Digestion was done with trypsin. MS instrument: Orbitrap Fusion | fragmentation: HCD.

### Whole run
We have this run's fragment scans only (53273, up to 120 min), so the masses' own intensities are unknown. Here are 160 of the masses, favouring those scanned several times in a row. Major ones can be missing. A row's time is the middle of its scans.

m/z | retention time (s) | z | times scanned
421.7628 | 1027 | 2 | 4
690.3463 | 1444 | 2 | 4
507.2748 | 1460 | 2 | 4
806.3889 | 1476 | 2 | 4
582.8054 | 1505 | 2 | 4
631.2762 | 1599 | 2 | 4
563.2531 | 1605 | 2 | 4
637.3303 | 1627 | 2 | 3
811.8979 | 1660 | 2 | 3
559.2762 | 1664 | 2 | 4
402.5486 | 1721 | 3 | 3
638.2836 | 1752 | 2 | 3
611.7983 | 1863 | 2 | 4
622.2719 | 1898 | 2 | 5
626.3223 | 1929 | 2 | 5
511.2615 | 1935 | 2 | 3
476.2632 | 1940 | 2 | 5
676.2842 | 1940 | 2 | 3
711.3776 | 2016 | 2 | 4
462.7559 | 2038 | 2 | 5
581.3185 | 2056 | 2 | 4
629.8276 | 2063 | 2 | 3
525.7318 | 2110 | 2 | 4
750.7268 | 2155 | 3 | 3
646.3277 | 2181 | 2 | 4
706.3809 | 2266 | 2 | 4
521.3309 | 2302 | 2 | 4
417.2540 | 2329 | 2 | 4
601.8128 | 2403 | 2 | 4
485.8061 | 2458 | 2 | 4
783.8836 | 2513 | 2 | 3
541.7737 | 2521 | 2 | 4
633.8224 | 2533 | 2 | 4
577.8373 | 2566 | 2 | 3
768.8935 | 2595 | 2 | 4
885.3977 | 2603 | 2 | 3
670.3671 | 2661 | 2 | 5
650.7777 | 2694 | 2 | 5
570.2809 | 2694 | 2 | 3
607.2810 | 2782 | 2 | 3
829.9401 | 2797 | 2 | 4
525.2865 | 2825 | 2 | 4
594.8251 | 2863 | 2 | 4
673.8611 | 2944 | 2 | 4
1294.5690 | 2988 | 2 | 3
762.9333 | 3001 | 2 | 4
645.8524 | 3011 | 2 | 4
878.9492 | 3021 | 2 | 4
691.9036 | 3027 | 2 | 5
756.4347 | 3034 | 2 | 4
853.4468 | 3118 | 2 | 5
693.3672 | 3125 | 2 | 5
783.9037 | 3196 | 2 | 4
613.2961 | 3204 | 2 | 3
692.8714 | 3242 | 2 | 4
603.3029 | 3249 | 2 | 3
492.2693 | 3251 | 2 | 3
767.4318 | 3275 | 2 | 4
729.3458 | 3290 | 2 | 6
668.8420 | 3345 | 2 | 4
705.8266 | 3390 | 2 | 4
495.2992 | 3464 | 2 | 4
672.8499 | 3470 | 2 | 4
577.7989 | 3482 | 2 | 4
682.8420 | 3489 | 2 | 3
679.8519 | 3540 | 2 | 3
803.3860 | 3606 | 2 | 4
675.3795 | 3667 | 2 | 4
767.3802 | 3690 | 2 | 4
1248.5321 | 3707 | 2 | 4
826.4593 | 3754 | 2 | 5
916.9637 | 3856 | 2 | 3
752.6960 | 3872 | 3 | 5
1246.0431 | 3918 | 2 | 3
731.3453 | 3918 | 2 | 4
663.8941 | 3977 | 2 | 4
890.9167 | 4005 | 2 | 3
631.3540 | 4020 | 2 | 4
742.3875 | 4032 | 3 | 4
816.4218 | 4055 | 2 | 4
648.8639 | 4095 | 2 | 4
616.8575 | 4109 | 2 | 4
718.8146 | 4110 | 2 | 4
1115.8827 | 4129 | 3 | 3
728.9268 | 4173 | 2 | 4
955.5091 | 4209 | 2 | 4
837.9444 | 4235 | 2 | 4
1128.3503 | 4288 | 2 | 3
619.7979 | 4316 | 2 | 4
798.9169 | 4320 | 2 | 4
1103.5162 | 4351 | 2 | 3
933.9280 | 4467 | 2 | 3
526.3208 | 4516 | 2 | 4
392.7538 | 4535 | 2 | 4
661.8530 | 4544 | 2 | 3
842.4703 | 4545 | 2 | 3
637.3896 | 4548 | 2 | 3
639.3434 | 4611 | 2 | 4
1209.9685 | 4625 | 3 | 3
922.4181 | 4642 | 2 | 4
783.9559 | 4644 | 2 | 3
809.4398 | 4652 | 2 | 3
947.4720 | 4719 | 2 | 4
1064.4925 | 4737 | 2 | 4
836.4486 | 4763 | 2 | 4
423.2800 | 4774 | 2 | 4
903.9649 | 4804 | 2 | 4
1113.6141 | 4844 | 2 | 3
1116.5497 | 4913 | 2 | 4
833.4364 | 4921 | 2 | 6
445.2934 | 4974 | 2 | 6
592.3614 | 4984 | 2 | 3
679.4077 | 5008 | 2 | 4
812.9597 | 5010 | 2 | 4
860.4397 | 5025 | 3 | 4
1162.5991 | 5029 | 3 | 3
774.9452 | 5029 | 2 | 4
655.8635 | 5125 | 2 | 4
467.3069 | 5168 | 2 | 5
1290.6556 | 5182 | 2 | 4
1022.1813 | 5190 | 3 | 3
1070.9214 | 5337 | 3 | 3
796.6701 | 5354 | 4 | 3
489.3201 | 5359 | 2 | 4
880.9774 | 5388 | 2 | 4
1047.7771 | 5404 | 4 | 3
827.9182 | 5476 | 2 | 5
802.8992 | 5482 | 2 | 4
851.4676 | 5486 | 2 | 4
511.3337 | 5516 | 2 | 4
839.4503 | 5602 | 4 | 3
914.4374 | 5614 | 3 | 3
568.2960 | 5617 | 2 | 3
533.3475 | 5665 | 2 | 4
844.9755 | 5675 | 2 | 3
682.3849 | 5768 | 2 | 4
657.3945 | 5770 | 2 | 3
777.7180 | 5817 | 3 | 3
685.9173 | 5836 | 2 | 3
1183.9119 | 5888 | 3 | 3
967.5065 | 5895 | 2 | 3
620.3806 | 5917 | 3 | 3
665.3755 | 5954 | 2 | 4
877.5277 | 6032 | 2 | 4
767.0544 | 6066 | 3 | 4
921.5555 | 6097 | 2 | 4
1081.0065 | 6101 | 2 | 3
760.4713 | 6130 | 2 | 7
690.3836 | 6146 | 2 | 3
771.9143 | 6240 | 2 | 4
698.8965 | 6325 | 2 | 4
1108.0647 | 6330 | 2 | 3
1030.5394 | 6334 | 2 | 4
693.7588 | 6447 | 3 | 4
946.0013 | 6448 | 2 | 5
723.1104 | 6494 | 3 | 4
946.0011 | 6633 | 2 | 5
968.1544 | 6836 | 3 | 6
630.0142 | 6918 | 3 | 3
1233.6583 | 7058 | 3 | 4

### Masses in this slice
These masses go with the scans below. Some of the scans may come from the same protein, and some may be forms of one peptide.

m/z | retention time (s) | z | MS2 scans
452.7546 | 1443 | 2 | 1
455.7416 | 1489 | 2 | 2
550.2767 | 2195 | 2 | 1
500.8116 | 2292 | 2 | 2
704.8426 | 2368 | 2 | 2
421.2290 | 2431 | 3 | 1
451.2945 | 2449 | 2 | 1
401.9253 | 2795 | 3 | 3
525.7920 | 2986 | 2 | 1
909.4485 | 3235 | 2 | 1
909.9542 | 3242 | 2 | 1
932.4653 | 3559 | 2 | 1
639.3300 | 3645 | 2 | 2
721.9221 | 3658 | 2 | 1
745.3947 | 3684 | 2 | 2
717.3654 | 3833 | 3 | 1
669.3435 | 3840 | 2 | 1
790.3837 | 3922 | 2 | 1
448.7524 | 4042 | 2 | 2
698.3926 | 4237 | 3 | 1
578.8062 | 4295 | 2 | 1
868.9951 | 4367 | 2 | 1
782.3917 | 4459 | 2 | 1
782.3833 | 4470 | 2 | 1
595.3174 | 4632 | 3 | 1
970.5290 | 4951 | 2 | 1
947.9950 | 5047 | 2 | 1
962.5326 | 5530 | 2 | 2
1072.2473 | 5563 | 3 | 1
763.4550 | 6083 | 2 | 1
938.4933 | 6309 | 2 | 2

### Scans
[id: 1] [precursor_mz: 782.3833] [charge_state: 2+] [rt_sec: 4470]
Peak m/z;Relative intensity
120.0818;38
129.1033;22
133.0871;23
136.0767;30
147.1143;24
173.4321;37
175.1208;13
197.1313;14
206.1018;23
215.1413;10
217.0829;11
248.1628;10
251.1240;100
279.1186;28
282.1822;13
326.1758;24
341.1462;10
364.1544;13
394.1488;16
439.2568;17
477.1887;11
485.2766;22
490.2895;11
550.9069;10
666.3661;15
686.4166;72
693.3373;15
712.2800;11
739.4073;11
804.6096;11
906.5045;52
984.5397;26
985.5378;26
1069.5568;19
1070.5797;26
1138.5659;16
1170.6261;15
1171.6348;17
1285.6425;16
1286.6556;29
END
Annotated peaks:
y1	147.1143
y2	248.1628
y4	490.2895
y6	686.4166
y8	906.5045
y9	1069.5568
y10	1170.6261
y11	1285.6425
b2	279.1186
b3	394.1488
y1-H2O	129.1033
b4-H2O	477.1887
a2	251.1240
int. PV	197.1313
int. LT	215.1413
int. DT	217.0829
int. PVE	326.1758
int. FDT	364.1544
int. PVEL	439.2568
immonium F	120.0818
immonium Y	136.0767
y10 13C	1171.6348
Rank 1: MFDTYGYPVELTK
Chance of being right: 99%

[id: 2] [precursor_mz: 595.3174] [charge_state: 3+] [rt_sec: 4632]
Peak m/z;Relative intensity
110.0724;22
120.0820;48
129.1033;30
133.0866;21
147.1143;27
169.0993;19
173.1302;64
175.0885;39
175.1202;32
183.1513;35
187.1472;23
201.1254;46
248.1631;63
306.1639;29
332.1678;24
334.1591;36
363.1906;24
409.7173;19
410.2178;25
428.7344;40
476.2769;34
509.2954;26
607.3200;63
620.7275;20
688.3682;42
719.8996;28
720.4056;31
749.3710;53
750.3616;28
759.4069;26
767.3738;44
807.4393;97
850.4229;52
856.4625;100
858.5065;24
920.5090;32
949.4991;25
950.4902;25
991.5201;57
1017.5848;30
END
Annotated peaks:
y1	147.1143
y2	248.1631
y3	363.1906
y4	476.2769
y5	607.3200
y6	720.4056
y7	807.4393
y8	920.5090
y9	1017.5848
y9 2+	509.2954
b7	767.3738
y1-H2O	129.1033
b2-H2O	169.0993
b3-H2O	306.1639
b7-H2O	749.3710
b7-NH3	750.3616
int. SLM	332.1678
immonium H	110.0724
Rank 1: VSHDLNTPLSLMLDTK
Chance of being right: 90%

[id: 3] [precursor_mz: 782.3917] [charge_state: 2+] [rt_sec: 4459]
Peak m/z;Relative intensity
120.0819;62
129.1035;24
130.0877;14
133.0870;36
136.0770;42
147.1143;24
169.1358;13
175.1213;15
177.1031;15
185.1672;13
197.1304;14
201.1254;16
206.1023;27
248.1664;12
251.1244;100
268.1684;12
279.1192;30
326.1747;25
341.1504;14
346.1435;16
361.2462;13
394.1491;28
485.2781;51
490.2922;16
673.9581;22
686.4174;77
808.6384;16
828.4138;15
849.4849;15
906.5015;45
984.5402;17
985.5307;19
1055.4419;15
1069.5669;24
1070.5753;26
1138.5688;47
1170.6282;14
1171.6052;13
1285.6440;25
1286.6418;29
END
Same precursor as scan 1 and at about the same time. Shared peaks include scan 1's b3, y1, y2, y4, y6, y8, y9 and y11.
Annotated peaks:
y1	147.1143
y2	248.1664
y3	361.2462
y4	490.2922
y6	686.4174
y7	849.4849
y8	906.5015
y9	1069.5669
y11	1285.6440
b2	279.1192
b3	394.1491
y1-H2O	129.1035
y1-NH3	130.0877
a2	251.1244
int. PV-CO	169.1358
int. PV	197.1304
int. PVE	326.1747
immonium F	120.0819
immonium Y	136.0770
y9 13C	1070.5753
y11 13C	1286.6418
Rank 1: MFDTYGYPVELTK
Chance of being right: 90%

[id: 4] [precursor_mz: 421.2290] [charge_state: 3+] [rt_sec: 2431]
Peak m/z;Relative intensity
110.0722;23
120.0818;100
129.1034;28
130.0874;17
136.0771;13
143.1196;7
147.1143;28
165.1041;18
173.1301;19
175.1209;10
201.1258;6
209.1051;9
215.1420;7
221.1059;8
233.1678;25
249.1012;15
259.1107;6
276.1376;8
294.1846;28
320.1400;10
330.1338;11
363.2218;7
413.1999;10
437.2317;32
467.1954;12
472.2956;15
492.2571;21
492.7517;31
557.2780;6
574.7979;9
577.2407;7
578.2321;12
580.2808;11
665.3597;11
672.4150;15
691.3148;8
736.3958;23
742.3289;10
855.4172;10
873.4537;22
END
Annotated peaks:
y1	147.1143
y2	294.1846
y5	665.3597
y6	736.3958
y7	873.4537
y7 2+	437.2317
y9 2+	574.7979
b7	855.4172
y1-H2O	129.1034
y1-NH3	130.0874
y8-H2O 2+	492.2571
y8-NH3 2+	492.7517
a2	233.1678
int. HA	209.1051
int. FQ	276.1376
int. AEE	330.1338
int. FQH	413.1999
int. HAEE	467.1954
immonium H	110.0722
immonium F	120.0818
Rank 1: LFQHAEEIFK
Chance of being right: 99%

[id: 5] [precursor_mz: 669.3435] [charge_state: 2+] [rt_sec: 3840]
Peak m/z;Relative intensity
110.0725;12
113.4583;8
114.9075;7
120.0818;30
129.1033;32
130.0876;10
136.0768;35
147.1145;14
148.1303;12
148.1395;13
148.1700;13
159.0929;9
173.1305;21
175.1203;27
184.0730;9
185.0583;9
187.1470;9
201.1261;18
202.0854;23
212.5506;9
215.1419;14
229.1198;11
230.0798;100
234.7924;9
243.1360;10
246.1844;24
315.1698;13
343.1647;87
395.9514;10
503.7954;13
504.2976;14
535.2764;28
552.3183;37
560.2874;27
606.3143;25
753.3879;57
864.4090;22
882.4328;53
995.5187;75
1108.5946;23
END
Annotated peaks:
y1	147.1145
y2	246.1844
y5	535.2764
y6	606.3143
y7	753.3879
y8	882.4328
y9	995.5187
y10	1108.5946
b2	230.0798
b3	343.1647
y1-H2O	129.1033
y1-NH3	130.0876
y8-H2O	864.4090
a2	202.0854
a3	315.1698
int. DI-CO	201.1261
int. LE-CO	215.1419
int. DI	229.1198
int. LE	243.1360
immonium F	120.0818
Rank 1: NDILEFASSDVK
Chance of being right: 99%

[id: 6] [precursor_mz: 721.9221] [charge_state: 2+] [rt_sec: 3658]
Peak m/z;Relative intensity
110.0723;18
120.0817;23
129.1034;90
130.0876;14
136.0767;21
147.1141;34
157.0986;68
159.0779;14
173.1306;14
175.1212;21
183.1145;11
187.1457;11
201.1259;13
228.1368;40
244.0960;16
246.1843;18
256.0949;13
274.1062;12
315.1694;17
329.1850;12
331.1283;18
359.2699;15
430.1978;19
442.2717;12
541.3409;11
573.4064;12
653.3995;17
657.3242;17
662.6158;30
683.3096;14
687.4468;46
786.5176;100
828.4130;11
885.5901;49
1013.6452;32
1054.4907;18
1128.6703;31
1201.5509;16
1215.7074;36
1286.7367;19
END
Annotated peaks:
y1	147.1141
y2	246.1843
y3	359.2699
y5	573.4064
y6	687.4468
y7	786.5176
y8	885.5901
y9	1013.6452
y10	1128.6703
y11	1215.7074
y12	1286.7367
b2	157.0986
b3	228.1368
b4	315.1694
b5	430.1978
b7	657.3242
y1-NH3	130.0876
a2	129.1034
int. AS	159.0779
int. DQ	244.0960
int. ASD-H2O	256.0949
int. ASD	274.1062
int. NTL	329.1850
int. SDQ	331.1283
int. NTLL	442.2717
Rank 1: GVASDQVVNTLLVK
Chance of being right: 99%

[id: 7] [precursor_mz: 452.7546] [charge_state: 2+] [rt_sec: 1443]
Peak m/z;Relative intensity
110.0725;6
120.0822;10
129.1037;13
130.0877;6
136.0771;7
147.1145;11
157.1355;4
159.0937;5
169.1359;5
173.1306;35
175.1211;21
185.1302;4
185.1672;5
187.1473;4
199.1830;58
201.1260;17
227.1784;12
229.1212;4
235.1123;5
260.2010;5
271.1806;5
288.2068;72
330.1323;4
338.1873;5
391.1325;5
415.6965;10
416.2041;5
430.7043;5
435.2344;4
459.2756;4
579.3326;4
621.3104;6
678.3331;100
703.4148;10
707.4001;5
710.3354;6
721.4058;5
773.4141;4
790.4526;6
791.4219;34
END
Annotated peaks:
y1	175.1211
y2	288.2068
y5	621.3104
y6	678.3331
y7	791.4219
b2	227.1784
y2-NH3	271.1806
y7-H2O	773.4141
a2	199.1830
int. DI-CO	201.1260
int. DI	229.1212
int. GSMD	391.1325
Rank 1: ILGSMDIR
Chance of being right: 99%

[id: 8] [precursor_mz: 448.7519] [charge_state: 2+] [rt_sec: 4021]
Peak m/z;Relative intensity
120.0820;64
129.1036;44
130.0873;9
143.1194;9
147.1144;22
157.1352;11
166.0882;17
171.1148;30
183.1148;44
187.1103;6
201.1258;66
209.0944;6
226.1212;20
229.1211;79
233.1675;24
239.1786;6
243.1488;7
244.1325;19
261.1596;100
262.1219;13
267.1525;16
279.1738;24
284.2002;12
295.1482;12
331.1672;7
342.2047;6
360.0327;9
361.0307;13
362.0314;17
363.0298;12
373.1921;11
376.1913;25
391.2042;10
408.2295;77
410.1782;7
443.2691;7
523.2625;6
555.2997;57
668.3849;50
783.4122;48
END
Annotated peaks:
y1	147.1144
y2	261.1596
y3	408.2295
y4	555.2997
y5	668.3849
y6	783.4122
b2	229.1211
b3	342.2047
y1-H2O	129.1036
y1-NH3	130.0873
y2-H2O	243.1488
y2-NH3	244.1325
y3-NH3	391.2042
a2	201.1258
int. FN	262.1219
int. FF-CO	267.1525
int. FF	295.1482
int. DLF	376.1913
int. DLFF	523.2625
immonium F	120.0820
Rank 1: LDLFFNK
Chance of being right: 99%

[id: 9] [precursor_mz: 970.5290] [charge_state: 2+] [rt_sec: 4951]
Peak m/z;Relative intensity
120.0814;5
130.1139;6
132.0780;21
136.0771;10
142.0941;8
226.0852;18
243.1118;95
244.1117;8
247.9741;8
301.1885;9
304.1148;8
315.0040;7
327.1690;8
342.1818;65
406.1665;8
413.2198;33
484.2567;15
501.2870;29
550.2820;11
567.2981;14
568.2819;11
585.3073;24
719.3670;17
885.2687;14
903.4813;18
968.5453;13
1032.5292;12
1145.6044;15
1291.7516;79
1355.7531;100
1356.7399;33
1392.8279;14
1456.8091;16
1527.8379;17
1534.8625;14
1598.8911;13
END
Annotated peaks:
y4	501.2870
y6	719.3670
y8	903.4813
y9	1032.5292
y10	1145.6044
y12	1355.7531
y13	1456.8091
y14	1527.8379
y15	1598.8911
b2	243.1118
b3	342.1818
b4	413.2198
b5	484.2567
b6	585.3073
y12-CH4SO	1291.7516
b2-NH3	226.0852
b6-H2O	567.2981
b6-NH3	568.2819
int. PQT	327.1690
Rank 1: NQVAATPILEALAM[Oxidation]PQTR
Chance of being right: 99%

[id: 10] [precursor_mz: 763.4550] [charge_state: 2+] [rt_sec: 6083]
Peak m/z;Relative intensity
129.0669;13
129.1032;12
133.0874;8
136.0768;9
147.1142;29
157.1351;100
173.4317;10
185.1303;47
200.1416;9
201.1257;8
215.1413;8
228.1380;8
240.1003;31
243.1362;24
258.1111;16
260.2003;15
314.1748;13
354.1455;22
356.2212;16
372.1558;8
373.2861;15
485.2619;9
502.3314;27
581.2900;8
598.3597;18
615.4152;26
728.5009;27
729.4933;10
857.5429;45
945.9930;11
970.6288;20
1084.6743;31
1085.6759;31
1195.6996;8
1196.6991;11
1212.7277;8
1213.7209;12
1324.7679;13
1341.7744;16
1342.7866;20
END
Annotated peaks:
y1	147.1142
y2	260.2003
y3	373.2861
y4	502.3314
y5	615.4152
y6	728.5009
y7	857.5429
y8	970.6288
y9	1084.6743
y10	1212.7277
y11	1341.7744
b2	185.1303
b3	314.1748
y1-H2O	129.1032
y10-NH3	1195.6996
y10-NH3 2+	598.3597
a2	157.1351
int. NL-CO	200.1416
int. IE-CO	215.1413
int. NL	228.1380
int. EQ-H2O	240.1003
int. IE	243.1362
int. EQ	258.1111
int. EQN-H2O	354.1455
int. LEL	356.2212
int. EQN	372.1558
y9 13C	1085.6759
y10-NH3 13C	1196.6991
y10 13C	1213.7209
y11 13C	1342.7866
Rank 1: AIEQNLELLELIK
Chance of being right: 99%

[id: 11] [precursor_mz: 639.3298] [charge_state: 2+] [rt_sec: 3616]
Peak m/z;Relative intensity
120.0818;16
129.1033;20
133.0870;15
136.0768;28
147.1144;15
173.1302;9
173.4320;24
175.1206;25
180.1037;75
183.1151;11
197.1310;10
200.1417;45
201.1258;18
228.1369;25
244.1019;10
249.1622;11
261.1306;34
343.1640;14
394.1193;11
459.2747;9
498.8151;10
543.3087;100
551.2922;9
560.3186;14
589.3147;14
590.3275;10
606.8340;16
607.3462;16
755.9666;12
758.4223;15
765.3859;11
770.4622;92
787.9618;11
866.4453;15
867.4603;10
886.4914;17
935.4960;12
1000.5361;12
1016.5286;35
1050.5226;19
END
Annotated peaks:
y1	147.1144
y4	551.2922
y6	765.3859
y8	935.4960
y9	1050.5226
b2	228.1369
b3	343.1640
y1-H2O	129.1033
a2	200.1417
immonium F	120.0818
Rank 1: NLDAVDVFEQK
Chance of being right: 99%

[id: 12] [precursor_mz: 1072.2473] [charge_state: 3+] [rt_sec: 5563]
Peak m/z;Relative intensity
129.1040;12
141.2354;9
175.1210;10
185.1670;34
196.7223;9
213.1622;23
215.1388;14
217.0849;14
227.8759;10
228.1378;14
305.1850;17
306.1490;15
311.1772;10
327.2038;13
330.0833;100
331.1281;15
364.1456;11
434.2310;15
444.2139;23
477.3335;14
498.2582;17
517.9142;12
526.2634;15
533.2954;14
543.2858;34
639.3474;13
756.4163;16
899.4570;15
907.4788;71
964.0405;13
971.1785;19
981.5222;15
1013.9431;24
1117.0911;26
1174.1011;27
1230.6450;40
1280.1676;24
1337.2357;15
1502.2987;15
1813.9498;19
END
Annotated peaks:
y3	305.1850
y4	434.2310
y5	533.2954
y17	1813.9498
y17 2+	907.4788
y22 2+	1174.1011
y23 2+	1230.6450
y24 2+	1280.1676
b2	213.1622
b5	543.2858
y1-H2O	129.1040
b5-NH3	526.2634
b6-NH3	639.3474
a2	185.1670
int. SE	217.0849
int. NL	228.1378
int. TGF	306.1490
int. NLV	327.2038
int. SEN	331.1281
int. SENL	444.2139
Rank 1: IVSENLVLDTGFIPNAEKNEVVSNVVETGK
Chance of being right: 90%

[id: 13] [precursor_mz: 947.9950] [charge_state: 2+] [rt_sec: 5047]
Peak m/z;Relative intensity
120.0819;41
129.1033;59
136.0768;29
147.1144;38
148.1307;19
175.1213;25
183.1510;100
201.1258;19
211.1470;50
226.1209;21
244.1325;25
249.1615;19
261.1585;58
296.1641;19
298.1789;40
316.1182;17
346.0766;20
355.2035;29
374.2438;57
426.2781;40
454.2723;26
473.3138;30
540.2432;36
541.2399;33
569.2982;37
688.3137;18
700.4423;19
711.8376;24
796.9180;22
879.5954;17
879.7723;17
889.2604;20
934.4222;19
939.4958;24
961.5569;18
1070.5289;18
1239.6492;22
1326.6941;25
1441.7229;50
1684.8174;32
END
Annotated peaks:
y1	147.1144
y2	261.1585
y3	374.2438
y4	473.3138
y6	700.4423
y8	961.5569
y10	1239.6492
y11	1326.6941
y12	1441.7229
b2	211.1470
b3	298.1789
b4	355.2035
b5	454.2723
b6	569.2982
b9	934.4222
y1-H2O	129.1033
y2-NH3	244.1325
a2	183.1510
a5	426.2781
int. LS	201.1258
immonium F	120.0819
immonium Y	136.0768
Rank 1: PLSGVDSYDNFNLVLNK
Chance of being right: 99%

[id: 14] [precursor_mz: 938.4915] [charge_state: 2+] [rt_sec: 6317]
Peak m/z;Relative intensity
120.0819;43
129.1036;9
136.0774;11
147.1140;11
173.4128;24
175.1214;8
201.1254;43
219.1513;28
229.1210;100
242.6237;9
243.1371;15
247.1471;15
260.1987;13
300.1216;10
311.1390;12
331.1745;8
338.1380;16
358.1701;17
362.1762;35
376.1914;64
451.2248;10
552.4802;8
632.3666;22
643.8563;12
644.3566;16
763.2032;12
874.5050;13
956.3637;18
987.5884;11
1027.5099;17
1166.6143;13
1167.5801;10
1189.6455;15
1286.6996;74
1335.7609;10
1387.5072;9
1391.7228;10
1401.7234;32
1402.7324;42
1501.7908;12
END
Annotated peaks:
y1	147.1140
y2	260.1987
y6	632.3666
y8	874.5050
y9	987.5884
y11	1189.6455
y12	1286.6996
y12 2+	643.8563
y13	1401.7234
b2	229.1210
b3	376.1914
y1-H2O	129.1036
a2	201.1254
int. FV-CO	219.1513
int. LE	243.1371
int. FV	247.1471
int. DPS	300.1216
int. FVD	362.1762
immonium F	120.0819
y12 2+ 13C	644.3566
y13 13C	1402.7324
Rank 1: VEFVDPSDILESGIDIK
Chance of being right: 99%

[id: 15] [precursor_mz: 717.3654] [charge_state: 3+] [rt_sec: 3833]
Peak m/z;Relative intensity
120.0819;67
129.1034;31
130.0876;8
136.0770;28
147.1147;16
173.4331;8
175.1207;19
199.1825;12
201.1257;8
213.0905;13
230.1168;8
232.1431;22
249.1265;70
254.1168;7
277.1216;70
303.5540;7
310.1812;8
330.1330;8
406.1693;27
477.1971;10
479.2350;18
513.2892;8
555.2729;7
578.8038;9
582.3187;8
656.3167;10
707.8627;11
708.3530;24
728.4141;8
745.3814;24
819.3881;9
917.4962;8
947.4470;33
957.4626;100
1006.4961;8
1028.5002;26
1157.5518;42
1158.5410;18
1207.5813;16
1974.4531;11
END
Annotated peaks:
y1	175.1207
y2	232.1431
y5	555.2729
y6	656.3167
y7	819.3881
y9	947.4470
b6-H2O	728.4141
immonium F	120.0819
immonium Y	136.0770
Rank 1: KFDLLEDQTIGAYTHAN[Deamidated]GR
Chance of being right: 85%
Alternatives: something else, 15%

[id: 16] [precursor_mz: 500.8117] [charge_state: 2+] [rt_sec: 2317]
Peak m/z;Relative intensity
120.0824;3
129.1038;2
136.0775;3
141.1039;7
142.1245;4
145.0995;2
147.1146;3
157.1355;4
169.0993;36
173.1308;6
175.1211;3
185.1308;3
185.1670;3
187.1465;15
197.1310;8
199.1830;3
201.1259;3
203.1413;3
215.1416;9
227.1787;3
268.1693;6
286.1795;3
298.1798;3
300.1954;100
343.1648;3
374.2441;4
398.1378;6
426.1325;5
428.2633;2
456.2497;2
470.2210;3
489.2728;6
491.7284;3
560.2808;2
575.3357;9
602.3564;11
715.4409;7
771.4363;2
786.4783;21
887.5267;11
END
Annotated peaks:
y1	147.1146
y3	374.2441
y4	489.2728
y5	602.3564
y6	715.4409
y7	786.4783
y8	887.5267
b2	215.1416
b3	286.1795
y1-H2O	129.1038
b2-H2O	197.1310
b3-H2O	268.1693
a2	187.1465
int. IDN	343.1648
int. LIDN	456.2497
Rank 1: ITALIDNIK
Chance of being right: 99%

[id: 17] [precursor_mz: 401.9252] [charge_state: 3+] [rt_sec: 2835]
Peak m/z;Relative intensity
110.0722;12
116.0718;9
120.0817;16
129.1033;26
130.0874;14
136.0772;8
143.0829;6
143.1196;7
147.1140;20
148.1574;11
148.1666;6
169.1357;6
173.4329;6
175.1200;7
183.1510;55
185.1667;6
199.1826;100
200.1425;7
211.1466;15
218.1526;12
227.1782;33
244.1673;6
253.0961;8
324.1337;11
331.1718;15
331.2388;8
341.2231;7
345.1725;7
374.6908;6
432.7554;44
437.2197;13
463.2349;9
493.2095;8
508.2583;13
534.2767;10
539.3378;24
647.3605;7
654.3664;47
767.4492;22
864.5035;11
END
Annotated peaks:
y1	147.1140
y2	218.1526
y3	331.2388
y5	539.3378
y6	654.3664
y7	767.4492
y8	864.5035
y8 2+	432.7554
b2	227.1782
y1-H2O	129.1033
y1-NH3	130.0874
y2-H2O	200.1425
a2	199.1826
int. LP-CO	183.1510
int. LP	211.1466
int. DH	253.0961
int. DHA	324.1337
int. IDHA	437.2197
int. PIDH	463.2349
int. PIDHA	534.2767
int. PIDHAL	647.3605
immonium H	110.0722
Rank 1: IILPIDHALAK
Chance of being right: 99%

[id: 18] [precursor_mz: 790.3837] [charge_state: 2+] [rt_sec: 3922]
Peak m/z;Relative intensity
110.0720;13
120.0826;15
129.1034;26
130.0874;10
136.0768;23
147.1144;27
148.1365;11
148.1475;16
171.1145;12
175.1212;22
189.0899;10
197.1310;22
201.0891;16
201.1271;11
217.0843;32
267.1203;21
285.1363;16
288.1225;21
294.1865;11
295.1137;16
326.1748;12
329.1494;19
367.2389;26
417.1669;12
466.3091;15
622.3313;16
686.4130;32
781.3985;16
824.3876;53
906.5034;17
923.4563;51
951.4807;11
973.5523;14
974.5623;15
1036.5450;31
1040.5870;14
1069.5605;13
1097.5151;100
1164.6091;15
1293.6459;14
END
Compared with scan 3, the neutral mass is about 15.98 Da heavier. Recurring here: scan 3's y1, y6, y8 and y9.
Annotated peaks:
y1	147.1144
y6	686.4130
y8	906.5034
y9	1069.5605
b2	295.1137
y1-H2O	129.1034
y1-NH3	130.0874
a2	267.1203
int. PVE	326.1748
immonium F	120.0826
immonium Y	136.0768
Rank 1: M[Oxidation]FDTYGYPVELTK
Chance of being right: 90%

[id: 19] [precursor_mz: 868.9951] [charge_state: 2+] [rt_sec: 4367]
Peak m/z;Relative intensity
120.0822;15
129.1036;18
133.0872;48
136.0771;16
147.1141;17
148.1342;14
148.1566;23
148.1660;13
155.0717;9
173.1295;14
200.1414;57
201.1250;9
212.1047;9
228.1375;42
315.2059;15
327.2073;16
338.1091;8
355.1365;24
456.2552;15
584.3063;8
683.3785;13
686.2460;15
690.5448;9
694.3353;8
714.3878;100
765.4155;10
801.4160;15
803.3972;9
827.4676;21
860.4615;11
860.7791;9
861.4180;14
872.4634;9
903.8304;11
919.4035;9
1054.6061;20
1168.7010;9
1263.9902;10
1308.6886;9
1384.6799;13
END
Annotated peaks:
y1	147.1141
y3	315.2059
y7	714.3878
y8	827.4676
y10	1054.6061
b2	228.1375
b3	327.2073
b4	456.2552
b6	683.3785
y1-H2O	129.1036
y2-NH3	201.1250
a2	200.1414
int. PN	212.1047
Rank 1: NIVENLNLIPNTSPAK
Chance of being right: 90%

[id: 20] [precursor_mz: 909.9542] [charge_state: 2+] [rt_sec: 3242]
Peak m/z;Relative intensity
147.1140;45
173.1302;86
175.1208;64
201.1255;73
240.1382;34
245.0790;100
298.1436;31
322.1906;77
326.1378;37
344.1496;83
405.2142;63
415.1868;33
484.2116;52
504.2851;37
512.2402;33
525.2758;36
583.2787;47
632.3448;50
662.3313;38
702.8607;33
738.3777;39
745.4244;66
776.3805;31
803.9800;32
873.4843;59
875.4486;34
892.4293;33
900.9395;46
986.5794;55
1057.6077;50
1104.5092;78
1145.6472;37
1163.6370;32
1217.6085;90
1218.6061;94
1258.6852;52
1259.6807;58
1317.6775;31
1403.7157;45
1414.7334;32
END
Annotated peaks:
y1	147.1140
y4	525.2758
y5	662.3313
y6	776.3805
y7	875.4486
y9	1104.5092
y10	1217.6085
y12	1403.7157
b2	245.0790
b3	344.1496
b4	415.1868
b3-H2O	326.1378
b5-H2O	484.2116
b6-H2O	583.2787
prec-NH3 2+	900.9395
y10 13C	1218.6061
Rank 1: EDVASVINDVNHTNYK isolated at M+1
Chance of being right: 99%

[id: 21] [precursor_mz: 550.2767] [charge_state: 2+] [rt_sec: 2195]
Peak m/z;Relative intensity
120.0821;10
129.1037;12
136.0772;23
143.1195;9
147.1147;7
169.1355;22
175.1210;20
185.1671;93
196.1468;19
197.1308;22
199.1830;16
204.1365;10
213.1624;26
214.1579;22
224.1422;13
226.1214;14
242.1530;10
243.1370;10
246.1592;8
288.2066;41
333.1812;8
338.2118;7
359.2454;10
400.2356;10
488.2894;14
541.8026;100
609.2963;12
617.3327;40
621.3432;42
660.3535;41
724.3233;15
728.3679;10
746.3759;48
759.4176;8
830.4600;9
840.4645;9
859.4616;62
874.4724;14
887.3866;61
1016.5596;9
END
Annotated peaks:
y1	147.1147
y2	204.1365
y3	333.1812
y5	609.2963
y6	724.3233
y7	887.3866
b2	213.1624
y1-H2O	129.1037
a2	185.1671
immonium F	120.0821
immonium Y	136.0772
Rank 1: LVYDEFEGK
Chance of being right: 99%
Likely co-fragmented peptide: QLLEEELAR (2+), giving y1 175.1210, b2 242.1530, y2 246.1592, y3 359.2454, y4 488.2894, y5 617.3327, y6 746.3759, y7 859.4616

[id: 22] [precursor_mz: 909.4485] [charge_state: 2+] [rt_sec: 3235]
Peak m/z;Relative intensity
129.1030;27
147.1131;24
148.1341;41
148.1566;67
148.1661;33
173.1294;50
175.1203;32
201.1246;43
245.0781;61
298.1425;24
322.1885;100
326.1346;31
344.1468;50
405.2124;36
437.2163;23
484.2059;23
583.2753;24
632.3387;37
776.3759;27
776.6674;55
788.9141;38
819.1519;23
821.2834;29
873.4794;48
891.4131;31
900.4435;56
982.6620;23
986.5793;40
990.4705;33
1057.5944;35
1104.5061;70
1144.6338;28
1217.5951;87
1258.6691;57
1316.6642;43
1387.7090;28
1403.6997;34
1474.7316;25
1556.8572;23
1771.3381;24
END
Annotated peaks:
y1	147.1131
y6	776.3759
y8	990.4705
y9	1104.5061
y10	1217.5951
y11	1316.6642
y12	1403.6997
y13	1474.7316
b2	245.0781
b3	344.1468
y1-H2O	129.1030
b3-H2O	326.1346
b5-H2O	484.2059
b6-H2O	583.2753
prec-H2O 2+	900.4435
Rank 1: EDVASVINDVNHTNYK
Chance of being right: 98%

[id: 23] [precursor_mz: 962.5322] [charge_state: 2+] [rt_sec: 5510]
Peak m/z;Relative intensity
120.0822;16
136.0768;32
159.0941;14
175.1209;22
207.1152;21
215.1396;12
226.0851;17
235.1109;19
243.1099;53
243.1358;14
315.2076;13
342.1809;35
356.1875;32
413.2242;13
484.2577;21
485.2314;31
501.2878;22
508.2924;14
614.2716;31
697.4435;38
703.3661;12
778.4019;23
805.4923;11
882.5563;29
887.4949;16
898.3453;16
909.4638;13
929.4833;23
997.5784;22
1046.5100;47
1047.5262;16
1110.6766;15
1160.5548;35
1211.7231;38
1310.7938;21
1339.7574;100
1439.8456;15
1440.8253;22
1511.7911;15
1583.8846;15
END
Relative to scan 9, this peptide measures about 15.99 Da lighter. Recurring here: scan 9's b2, b3, b4, b5 and y4. Shifted by that mass: that scan's y6 to 703.3661, y8 to 887.4949, y12 to 1339.7574.
Annotated peaks:
y1	175.1209
y4	501.2878
y6	703.3661
y8	887.4949
y12	1339.7574
b2	243.1099
b3	342.1809
b4	413.2242
b5	484.2577
b2-NH3	226.0851
Rank 1: NQVAATPILEALAMPQTR
Chance of being right: 90%

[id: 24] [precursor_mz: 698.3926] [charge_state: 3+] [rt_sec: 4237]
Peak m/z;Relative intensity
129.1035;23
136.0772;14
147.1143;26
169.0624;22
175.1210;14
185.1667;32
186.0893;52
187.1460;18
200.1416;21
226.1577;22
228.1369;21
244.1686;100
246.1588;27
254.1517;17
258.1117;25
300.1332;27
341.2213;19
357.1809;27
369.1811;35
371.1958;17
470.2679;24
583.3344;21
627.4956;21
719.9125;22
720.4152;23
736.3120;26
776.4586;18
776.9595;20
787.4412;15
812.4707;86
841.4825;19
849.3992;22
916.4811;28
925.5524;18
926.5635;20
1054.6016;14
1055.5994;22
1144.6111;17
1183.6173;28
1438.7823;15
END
Annotated peaks:
y1	147.1143
y2	244.1686
y14 2+	719.9125
y15 2+	776.4586
b2	186.0893
b3	300.1332
y1-H2O	129.1035
y2-H2O	226.1577
b2-NH3	169.0624
int. NLE	357.1809
immonium Y	136.0772
y14 2+ 13C	720.4152
y15 2+ 13C	776.9595
Rank 1: GQNLELAAGYSHPVSLVIPK
Chance of being right: 90%
Likely co-fragmented peptide: IVQELPQLLDAR (2+), giving y1 175.1210, y2 246.1588, b3 341.2213, b4 470.2679, y7 812.4707, y8 925.5524, y9 1054.6016

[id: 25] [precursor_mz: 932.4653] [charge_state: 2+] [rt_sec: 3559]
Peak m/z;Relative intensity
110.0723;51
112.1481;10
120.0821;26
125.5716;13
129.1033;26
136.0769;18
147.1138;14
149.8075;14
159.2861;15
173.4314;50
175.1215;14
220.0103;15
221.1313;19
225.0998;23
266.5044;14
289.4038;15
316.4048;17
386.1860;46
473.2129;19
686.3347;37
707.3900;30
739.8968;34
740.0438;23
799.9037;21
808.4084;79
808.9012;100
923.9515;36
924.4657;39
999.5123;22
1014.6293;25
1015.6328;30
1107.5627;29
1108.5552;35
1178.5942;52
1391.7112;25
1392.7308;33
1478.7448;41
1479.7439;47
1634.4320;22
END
Annotated peaks:
y1	175.1215
y7	707.3900
y11	1107.5627
y12	1178.5942
y15	1391.7112
y16	1478.7448
y17 2+	808.4084
b3	386.1860
b4	473.2129
b7	686.3347
y17-NH3 2+	799.9037
a2	221.1313
prec-NH3 2+	923.9515
int. HS	225.0998
immonium H	110.0723
immonium F	120.0821
y16 13C	1479.7439
Rank 1: TFHSGGVAGVEDITGGFGR
Chance of being right: 90%

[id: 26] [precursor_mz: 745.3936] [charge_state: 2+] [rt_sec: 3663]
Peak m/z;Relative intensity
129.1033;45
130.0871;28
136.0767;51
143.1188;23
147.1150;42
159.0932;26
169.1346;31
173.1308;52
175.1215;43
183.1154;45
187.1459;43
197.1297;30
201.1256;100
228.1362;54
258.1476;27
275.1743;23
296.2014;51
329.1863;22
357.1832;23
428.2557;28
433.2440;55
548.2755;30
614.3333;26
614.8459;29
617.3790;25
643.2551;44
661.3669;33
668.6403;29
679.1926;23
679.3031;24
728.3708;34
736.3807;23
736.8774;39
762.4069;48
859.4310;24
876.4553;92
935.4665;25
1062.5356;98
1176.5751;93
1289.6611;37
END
Annotated peaks:
y1	147.1150
y2	275.1743
y4	433.2440
y5	548.2755
y6	661.3669
y7	762.4069
y8	876.4553
y9	1062.5356
y10	1176.5751
y11	1289.6611
b2	201.1256
b4	428.2557
b5	614.3333
b6	728.3708
y1-H2O	129.1033
y1-NH3	130.0871
y2-NH3	258.1476
y3-NH3	329.1863
y8-NH3	859.4310
b2-H2O	183.1154
b3-H2O	296.2014
a2	173.1308
prec-H2O 2+	736.3807
prec-NH3 2+	736.8774
int. IN	228.1362
immonium W	159.0932
Rank 1: VTINWNTLDSAQK
Chance of being right: 99%

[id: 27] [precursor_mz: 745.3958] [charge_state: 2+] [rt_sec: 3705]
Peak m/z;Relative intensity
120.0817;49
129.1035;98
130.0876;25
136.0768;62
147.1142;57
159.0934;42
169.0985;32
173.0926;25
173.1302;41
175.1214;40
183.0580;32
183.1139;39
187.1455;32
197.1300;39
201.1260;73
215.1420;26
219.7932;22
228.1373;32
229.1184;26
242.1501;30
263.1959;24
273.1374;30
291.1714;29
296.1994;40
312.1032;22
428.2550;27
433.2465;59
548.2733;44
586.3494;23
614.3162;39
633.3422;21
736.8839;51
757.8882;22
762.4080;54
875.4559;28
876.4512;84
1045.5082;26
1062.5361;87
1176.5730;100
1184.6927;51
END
The same precursor as scan 26. Recurring here: that scan's b4, y1, y4, y5, y7, y8, y9 and y10.
Annotated peaks:
y1	147.1142
y4	433.2465
y5	548.2733
y7	762.4080
y8	876.4512
y9	1062.5361
y10	1176.5730
b2	201.1260
b4	428.2550
y1-H2O	129.1035
y1-NH3	130.0876
y9-NH3	1045.5082
b2-H2O	183.1139
b3-H2O	296.1994
a2	173.1302
prec-NH3 2+	736.8839
int. TI-CO	187.1455
int. TI-H2O	197.1300
int. TI	215.1420
int. IN	228.1373
immonium W	159.0934
Rank 1: VTINWNTLDSAQK
Chance of being right: 99%

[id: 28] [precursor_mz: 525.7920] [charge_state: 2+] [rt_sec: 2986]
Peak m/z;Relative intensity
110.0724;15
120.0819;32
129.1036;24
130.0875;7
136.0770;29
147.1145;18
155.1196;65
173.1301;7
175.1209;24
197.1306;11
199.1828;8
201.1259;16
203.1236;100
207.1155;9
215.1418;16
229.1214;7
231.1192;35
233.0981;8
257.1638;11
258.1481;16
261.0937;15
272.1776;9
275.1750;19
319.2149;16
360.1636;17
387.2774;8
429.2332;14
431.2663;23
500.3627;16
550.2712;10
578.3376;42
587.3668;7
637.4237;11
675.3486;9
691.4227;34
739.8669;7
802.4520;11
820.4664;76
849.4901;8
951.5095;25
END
Annotated peaks:
y1	147.1145
y2	275.1750
y4	431.2663
y5	578.3376
y6	691.4227
y7	820.4664
y8	951.5095
b2	231.1192
b3	360.1636
y1-H2O	129.1036
y1-NH3	130.0875
y2-H2O	257.1638
y2-NH3	258.1481
y7-H2O	802.4520
a2	203.1236
int. ME-CO	233.0981
int. ME	261.0937
immonium F	120.0819
Rank 1: VMEIFGVQK
Chance of being right: 99%

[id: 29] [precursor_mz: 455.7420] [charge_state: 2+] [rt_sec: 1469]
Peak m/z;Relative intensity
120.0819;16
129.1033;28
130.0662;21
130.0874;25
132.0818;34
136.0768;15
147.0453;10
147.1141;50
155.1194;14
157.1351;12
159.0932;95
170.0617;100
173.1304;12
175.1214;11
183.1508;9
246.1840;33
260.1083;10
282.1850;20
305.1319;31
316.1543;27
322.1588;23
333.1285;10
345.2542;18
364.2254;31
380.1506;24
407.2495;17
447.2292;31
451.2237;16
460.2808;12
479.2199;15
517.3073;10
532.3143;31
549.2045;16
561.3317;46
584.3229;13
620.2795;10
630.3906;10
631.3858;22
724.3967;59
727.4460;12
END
Annotated peaks:
y1	147.1141
y2	246.1840
y3	345.2542
y4	460.2808
y5	561.3317
y6	724.3967
y1-H2O	129.1033
y1-NH3	130.0874
a2	322.1588
prec-NH3 2+	447.2292
int. TDV	316.1543
int. YTD	380.1506
int. YTDV	479.2199
immonium Y	136.0768
immonium W	159.0932
Rank 1: WYTDVVK
Chance of being right: 99%

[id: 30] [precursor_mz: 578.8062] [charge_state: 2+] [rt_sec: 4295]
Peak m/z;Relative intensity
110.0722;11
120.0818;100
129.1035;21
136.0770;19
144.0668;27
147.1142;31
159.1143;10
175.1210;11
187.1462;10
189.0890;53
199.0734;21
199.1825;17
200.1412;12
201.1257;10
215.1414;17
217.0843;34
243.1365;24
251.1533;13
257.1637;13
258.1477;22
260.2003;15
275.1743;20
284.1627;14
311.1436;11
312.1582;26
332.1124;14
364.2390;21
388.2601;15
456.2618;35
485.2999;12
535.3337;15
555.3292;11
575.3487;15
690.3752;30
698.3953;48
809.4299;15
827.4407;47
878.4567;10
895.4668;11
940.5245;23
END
Annotated peaks:
y1	147.1142
y2	275.1743
y3	388.2601
y4	535.3337
y5	698.3953
y6	827.4407
y7	940.5245
b2	217.0843
y1-H2O	129.1035
y2-H2O	257.1637
y2-NH3	258.1477
y6-H2O	809.4299
b2-H2O	199.0734
b3-H2O	312.1582
a2	189.0890
int. TL-CO	187.1462
int. TL	215.1414
int. LE	243.1365
int. YF	311.1436
immonium F	120.0818
immonium Y	136.0770
Rank 1: DTLEYFLQK
Chance of being right: 99%

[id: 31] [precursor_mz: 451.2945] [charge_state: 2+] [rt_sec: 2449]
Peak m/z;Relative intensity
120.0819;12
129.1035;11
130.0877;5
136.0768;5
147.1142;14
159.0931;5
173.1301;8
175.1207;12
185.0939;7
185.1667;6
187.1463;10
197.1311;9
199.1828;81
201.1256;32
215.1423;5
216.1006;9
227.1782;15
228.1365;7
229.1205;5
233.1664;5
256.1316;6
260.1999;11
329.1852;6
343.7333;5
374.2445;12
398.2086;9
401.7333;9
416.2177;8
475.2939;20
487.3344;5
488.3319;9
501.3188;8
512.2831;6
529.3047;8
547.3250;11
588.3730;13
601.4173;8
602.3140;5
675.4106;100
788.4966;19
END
Annotated peaks:
y1	147.1142
y2	260.1999
y3	374.2445
y4	475.2939
y5	588.3730
y6	675.4106
y7	788.4966
b2	227.1782
y1-H2O	129.1035
y1-NH3	130.0877
a2	199.1828
int. IS-CO	173.1301
int. LT-CO	187.1463
int. LT-H2O	197.1311
int. IS	201.1256
int. LT	215.1423
int. TN	216.1006
int. NL	228.1365
int. LTN	329.1852
int. SLTN	416.2177
Rank 1: IISLTNLK
Chance of being right: 99%

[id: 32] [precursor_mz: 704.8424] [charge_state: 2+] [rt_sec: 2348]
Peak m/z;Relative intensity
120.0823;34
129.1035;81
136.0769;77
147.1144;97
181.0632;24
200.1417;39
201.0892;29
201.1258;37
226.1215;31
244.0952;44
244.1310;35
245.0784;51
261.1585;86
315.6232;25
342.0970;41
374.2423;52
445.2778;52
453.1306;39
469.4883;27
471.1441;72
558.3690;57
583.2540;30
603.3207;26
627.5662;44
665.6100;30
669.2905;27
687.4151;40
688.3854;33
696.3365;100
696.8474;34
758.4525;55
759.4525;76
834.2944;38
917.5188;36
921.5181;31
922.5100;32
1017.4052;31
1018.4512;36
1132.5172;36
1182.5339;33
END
Annotated peaks:
y1	147.1144
y2	261.1585
y3	374.2423
y4	445.2778
y5	558.3690
y6	687.4151
y7	758.4525
y8	921.5181
b2	244.0952
y1-H2O	129.1035
y2-NH3	244.1310
b3-NH3	342.0970
b4-NH3	471.1441
b7-NH3	834.2944
b9-H2O	1017.4052
prec-NH3 2+	696.3365
int. AE	201.0892
int. DE	245.0784
immonium Y	136.0769
Rank 1: QDDEYAEIALNK
Chance of being right: 99%

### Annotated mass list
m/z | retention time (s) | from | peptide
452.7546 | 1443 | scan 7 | ILGSMDIR
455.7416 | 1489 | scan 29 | WYTDVVK
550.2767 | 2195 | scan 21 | LVYDEFEGK
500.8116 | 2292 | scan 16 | ITALIDNIK
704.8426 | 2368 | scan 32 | QDDEYAEIALNK
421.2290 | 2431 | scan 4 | LFQHAEEIFK
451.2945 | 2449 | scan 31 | IISLTNLK
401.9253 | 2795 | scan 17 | IILPIDHALAK
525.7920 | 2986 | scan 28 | VMEIFGVQK
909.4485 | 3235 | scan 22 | EDVASVINDVNHTNYK
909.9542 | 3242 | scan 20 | EDVASVINDVNHTNYK isolated at M+1
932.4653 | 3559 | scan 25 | TFHSGGVAGVEDITGGFGR
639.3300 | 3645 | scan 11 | NLDAVDVFEQK
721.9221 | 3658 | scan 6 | GVASDQVVNTLLVK
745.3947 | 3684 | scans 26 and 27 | VTINWNTLDSAQK
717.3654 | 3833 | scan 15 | KFDLLEDQTIGAYTHAN[Deamidated]GR
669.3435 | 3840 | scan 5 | NDILEFASSDVK
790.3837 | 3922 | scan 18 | M[Oxidation]FDTYGYPVELTK
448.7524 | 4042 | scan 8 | LDLFFNK
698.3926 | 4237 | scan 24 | GQNLELAAGYSHPVSLVIPK
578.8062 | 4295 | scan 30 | DTLEYFLQK
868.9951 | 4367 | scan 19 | NIVENLNLIPNTSPAK
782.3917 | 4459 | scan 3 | MFDTYGYPVELTK
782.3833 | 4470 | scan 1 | MFDTYGYPVELTK
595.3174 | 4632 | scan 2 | VSHDLNTPLSLMLDTK
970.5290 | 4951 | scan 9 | NQVAATPILEALAM[Oxidation]PQTR
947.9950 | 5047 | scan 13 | PLSGVDSYDNFNLVLNK
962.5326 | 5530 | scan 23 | NQVAATPILEALAMPQTR
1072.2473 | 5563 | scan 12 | IVSENLVLDTGFIPNAEKNEVVSNVVETGK
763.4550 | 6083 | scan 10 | AIEQNLELLELIK
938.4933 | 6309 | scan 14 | VEFVDPSDILESGIDIK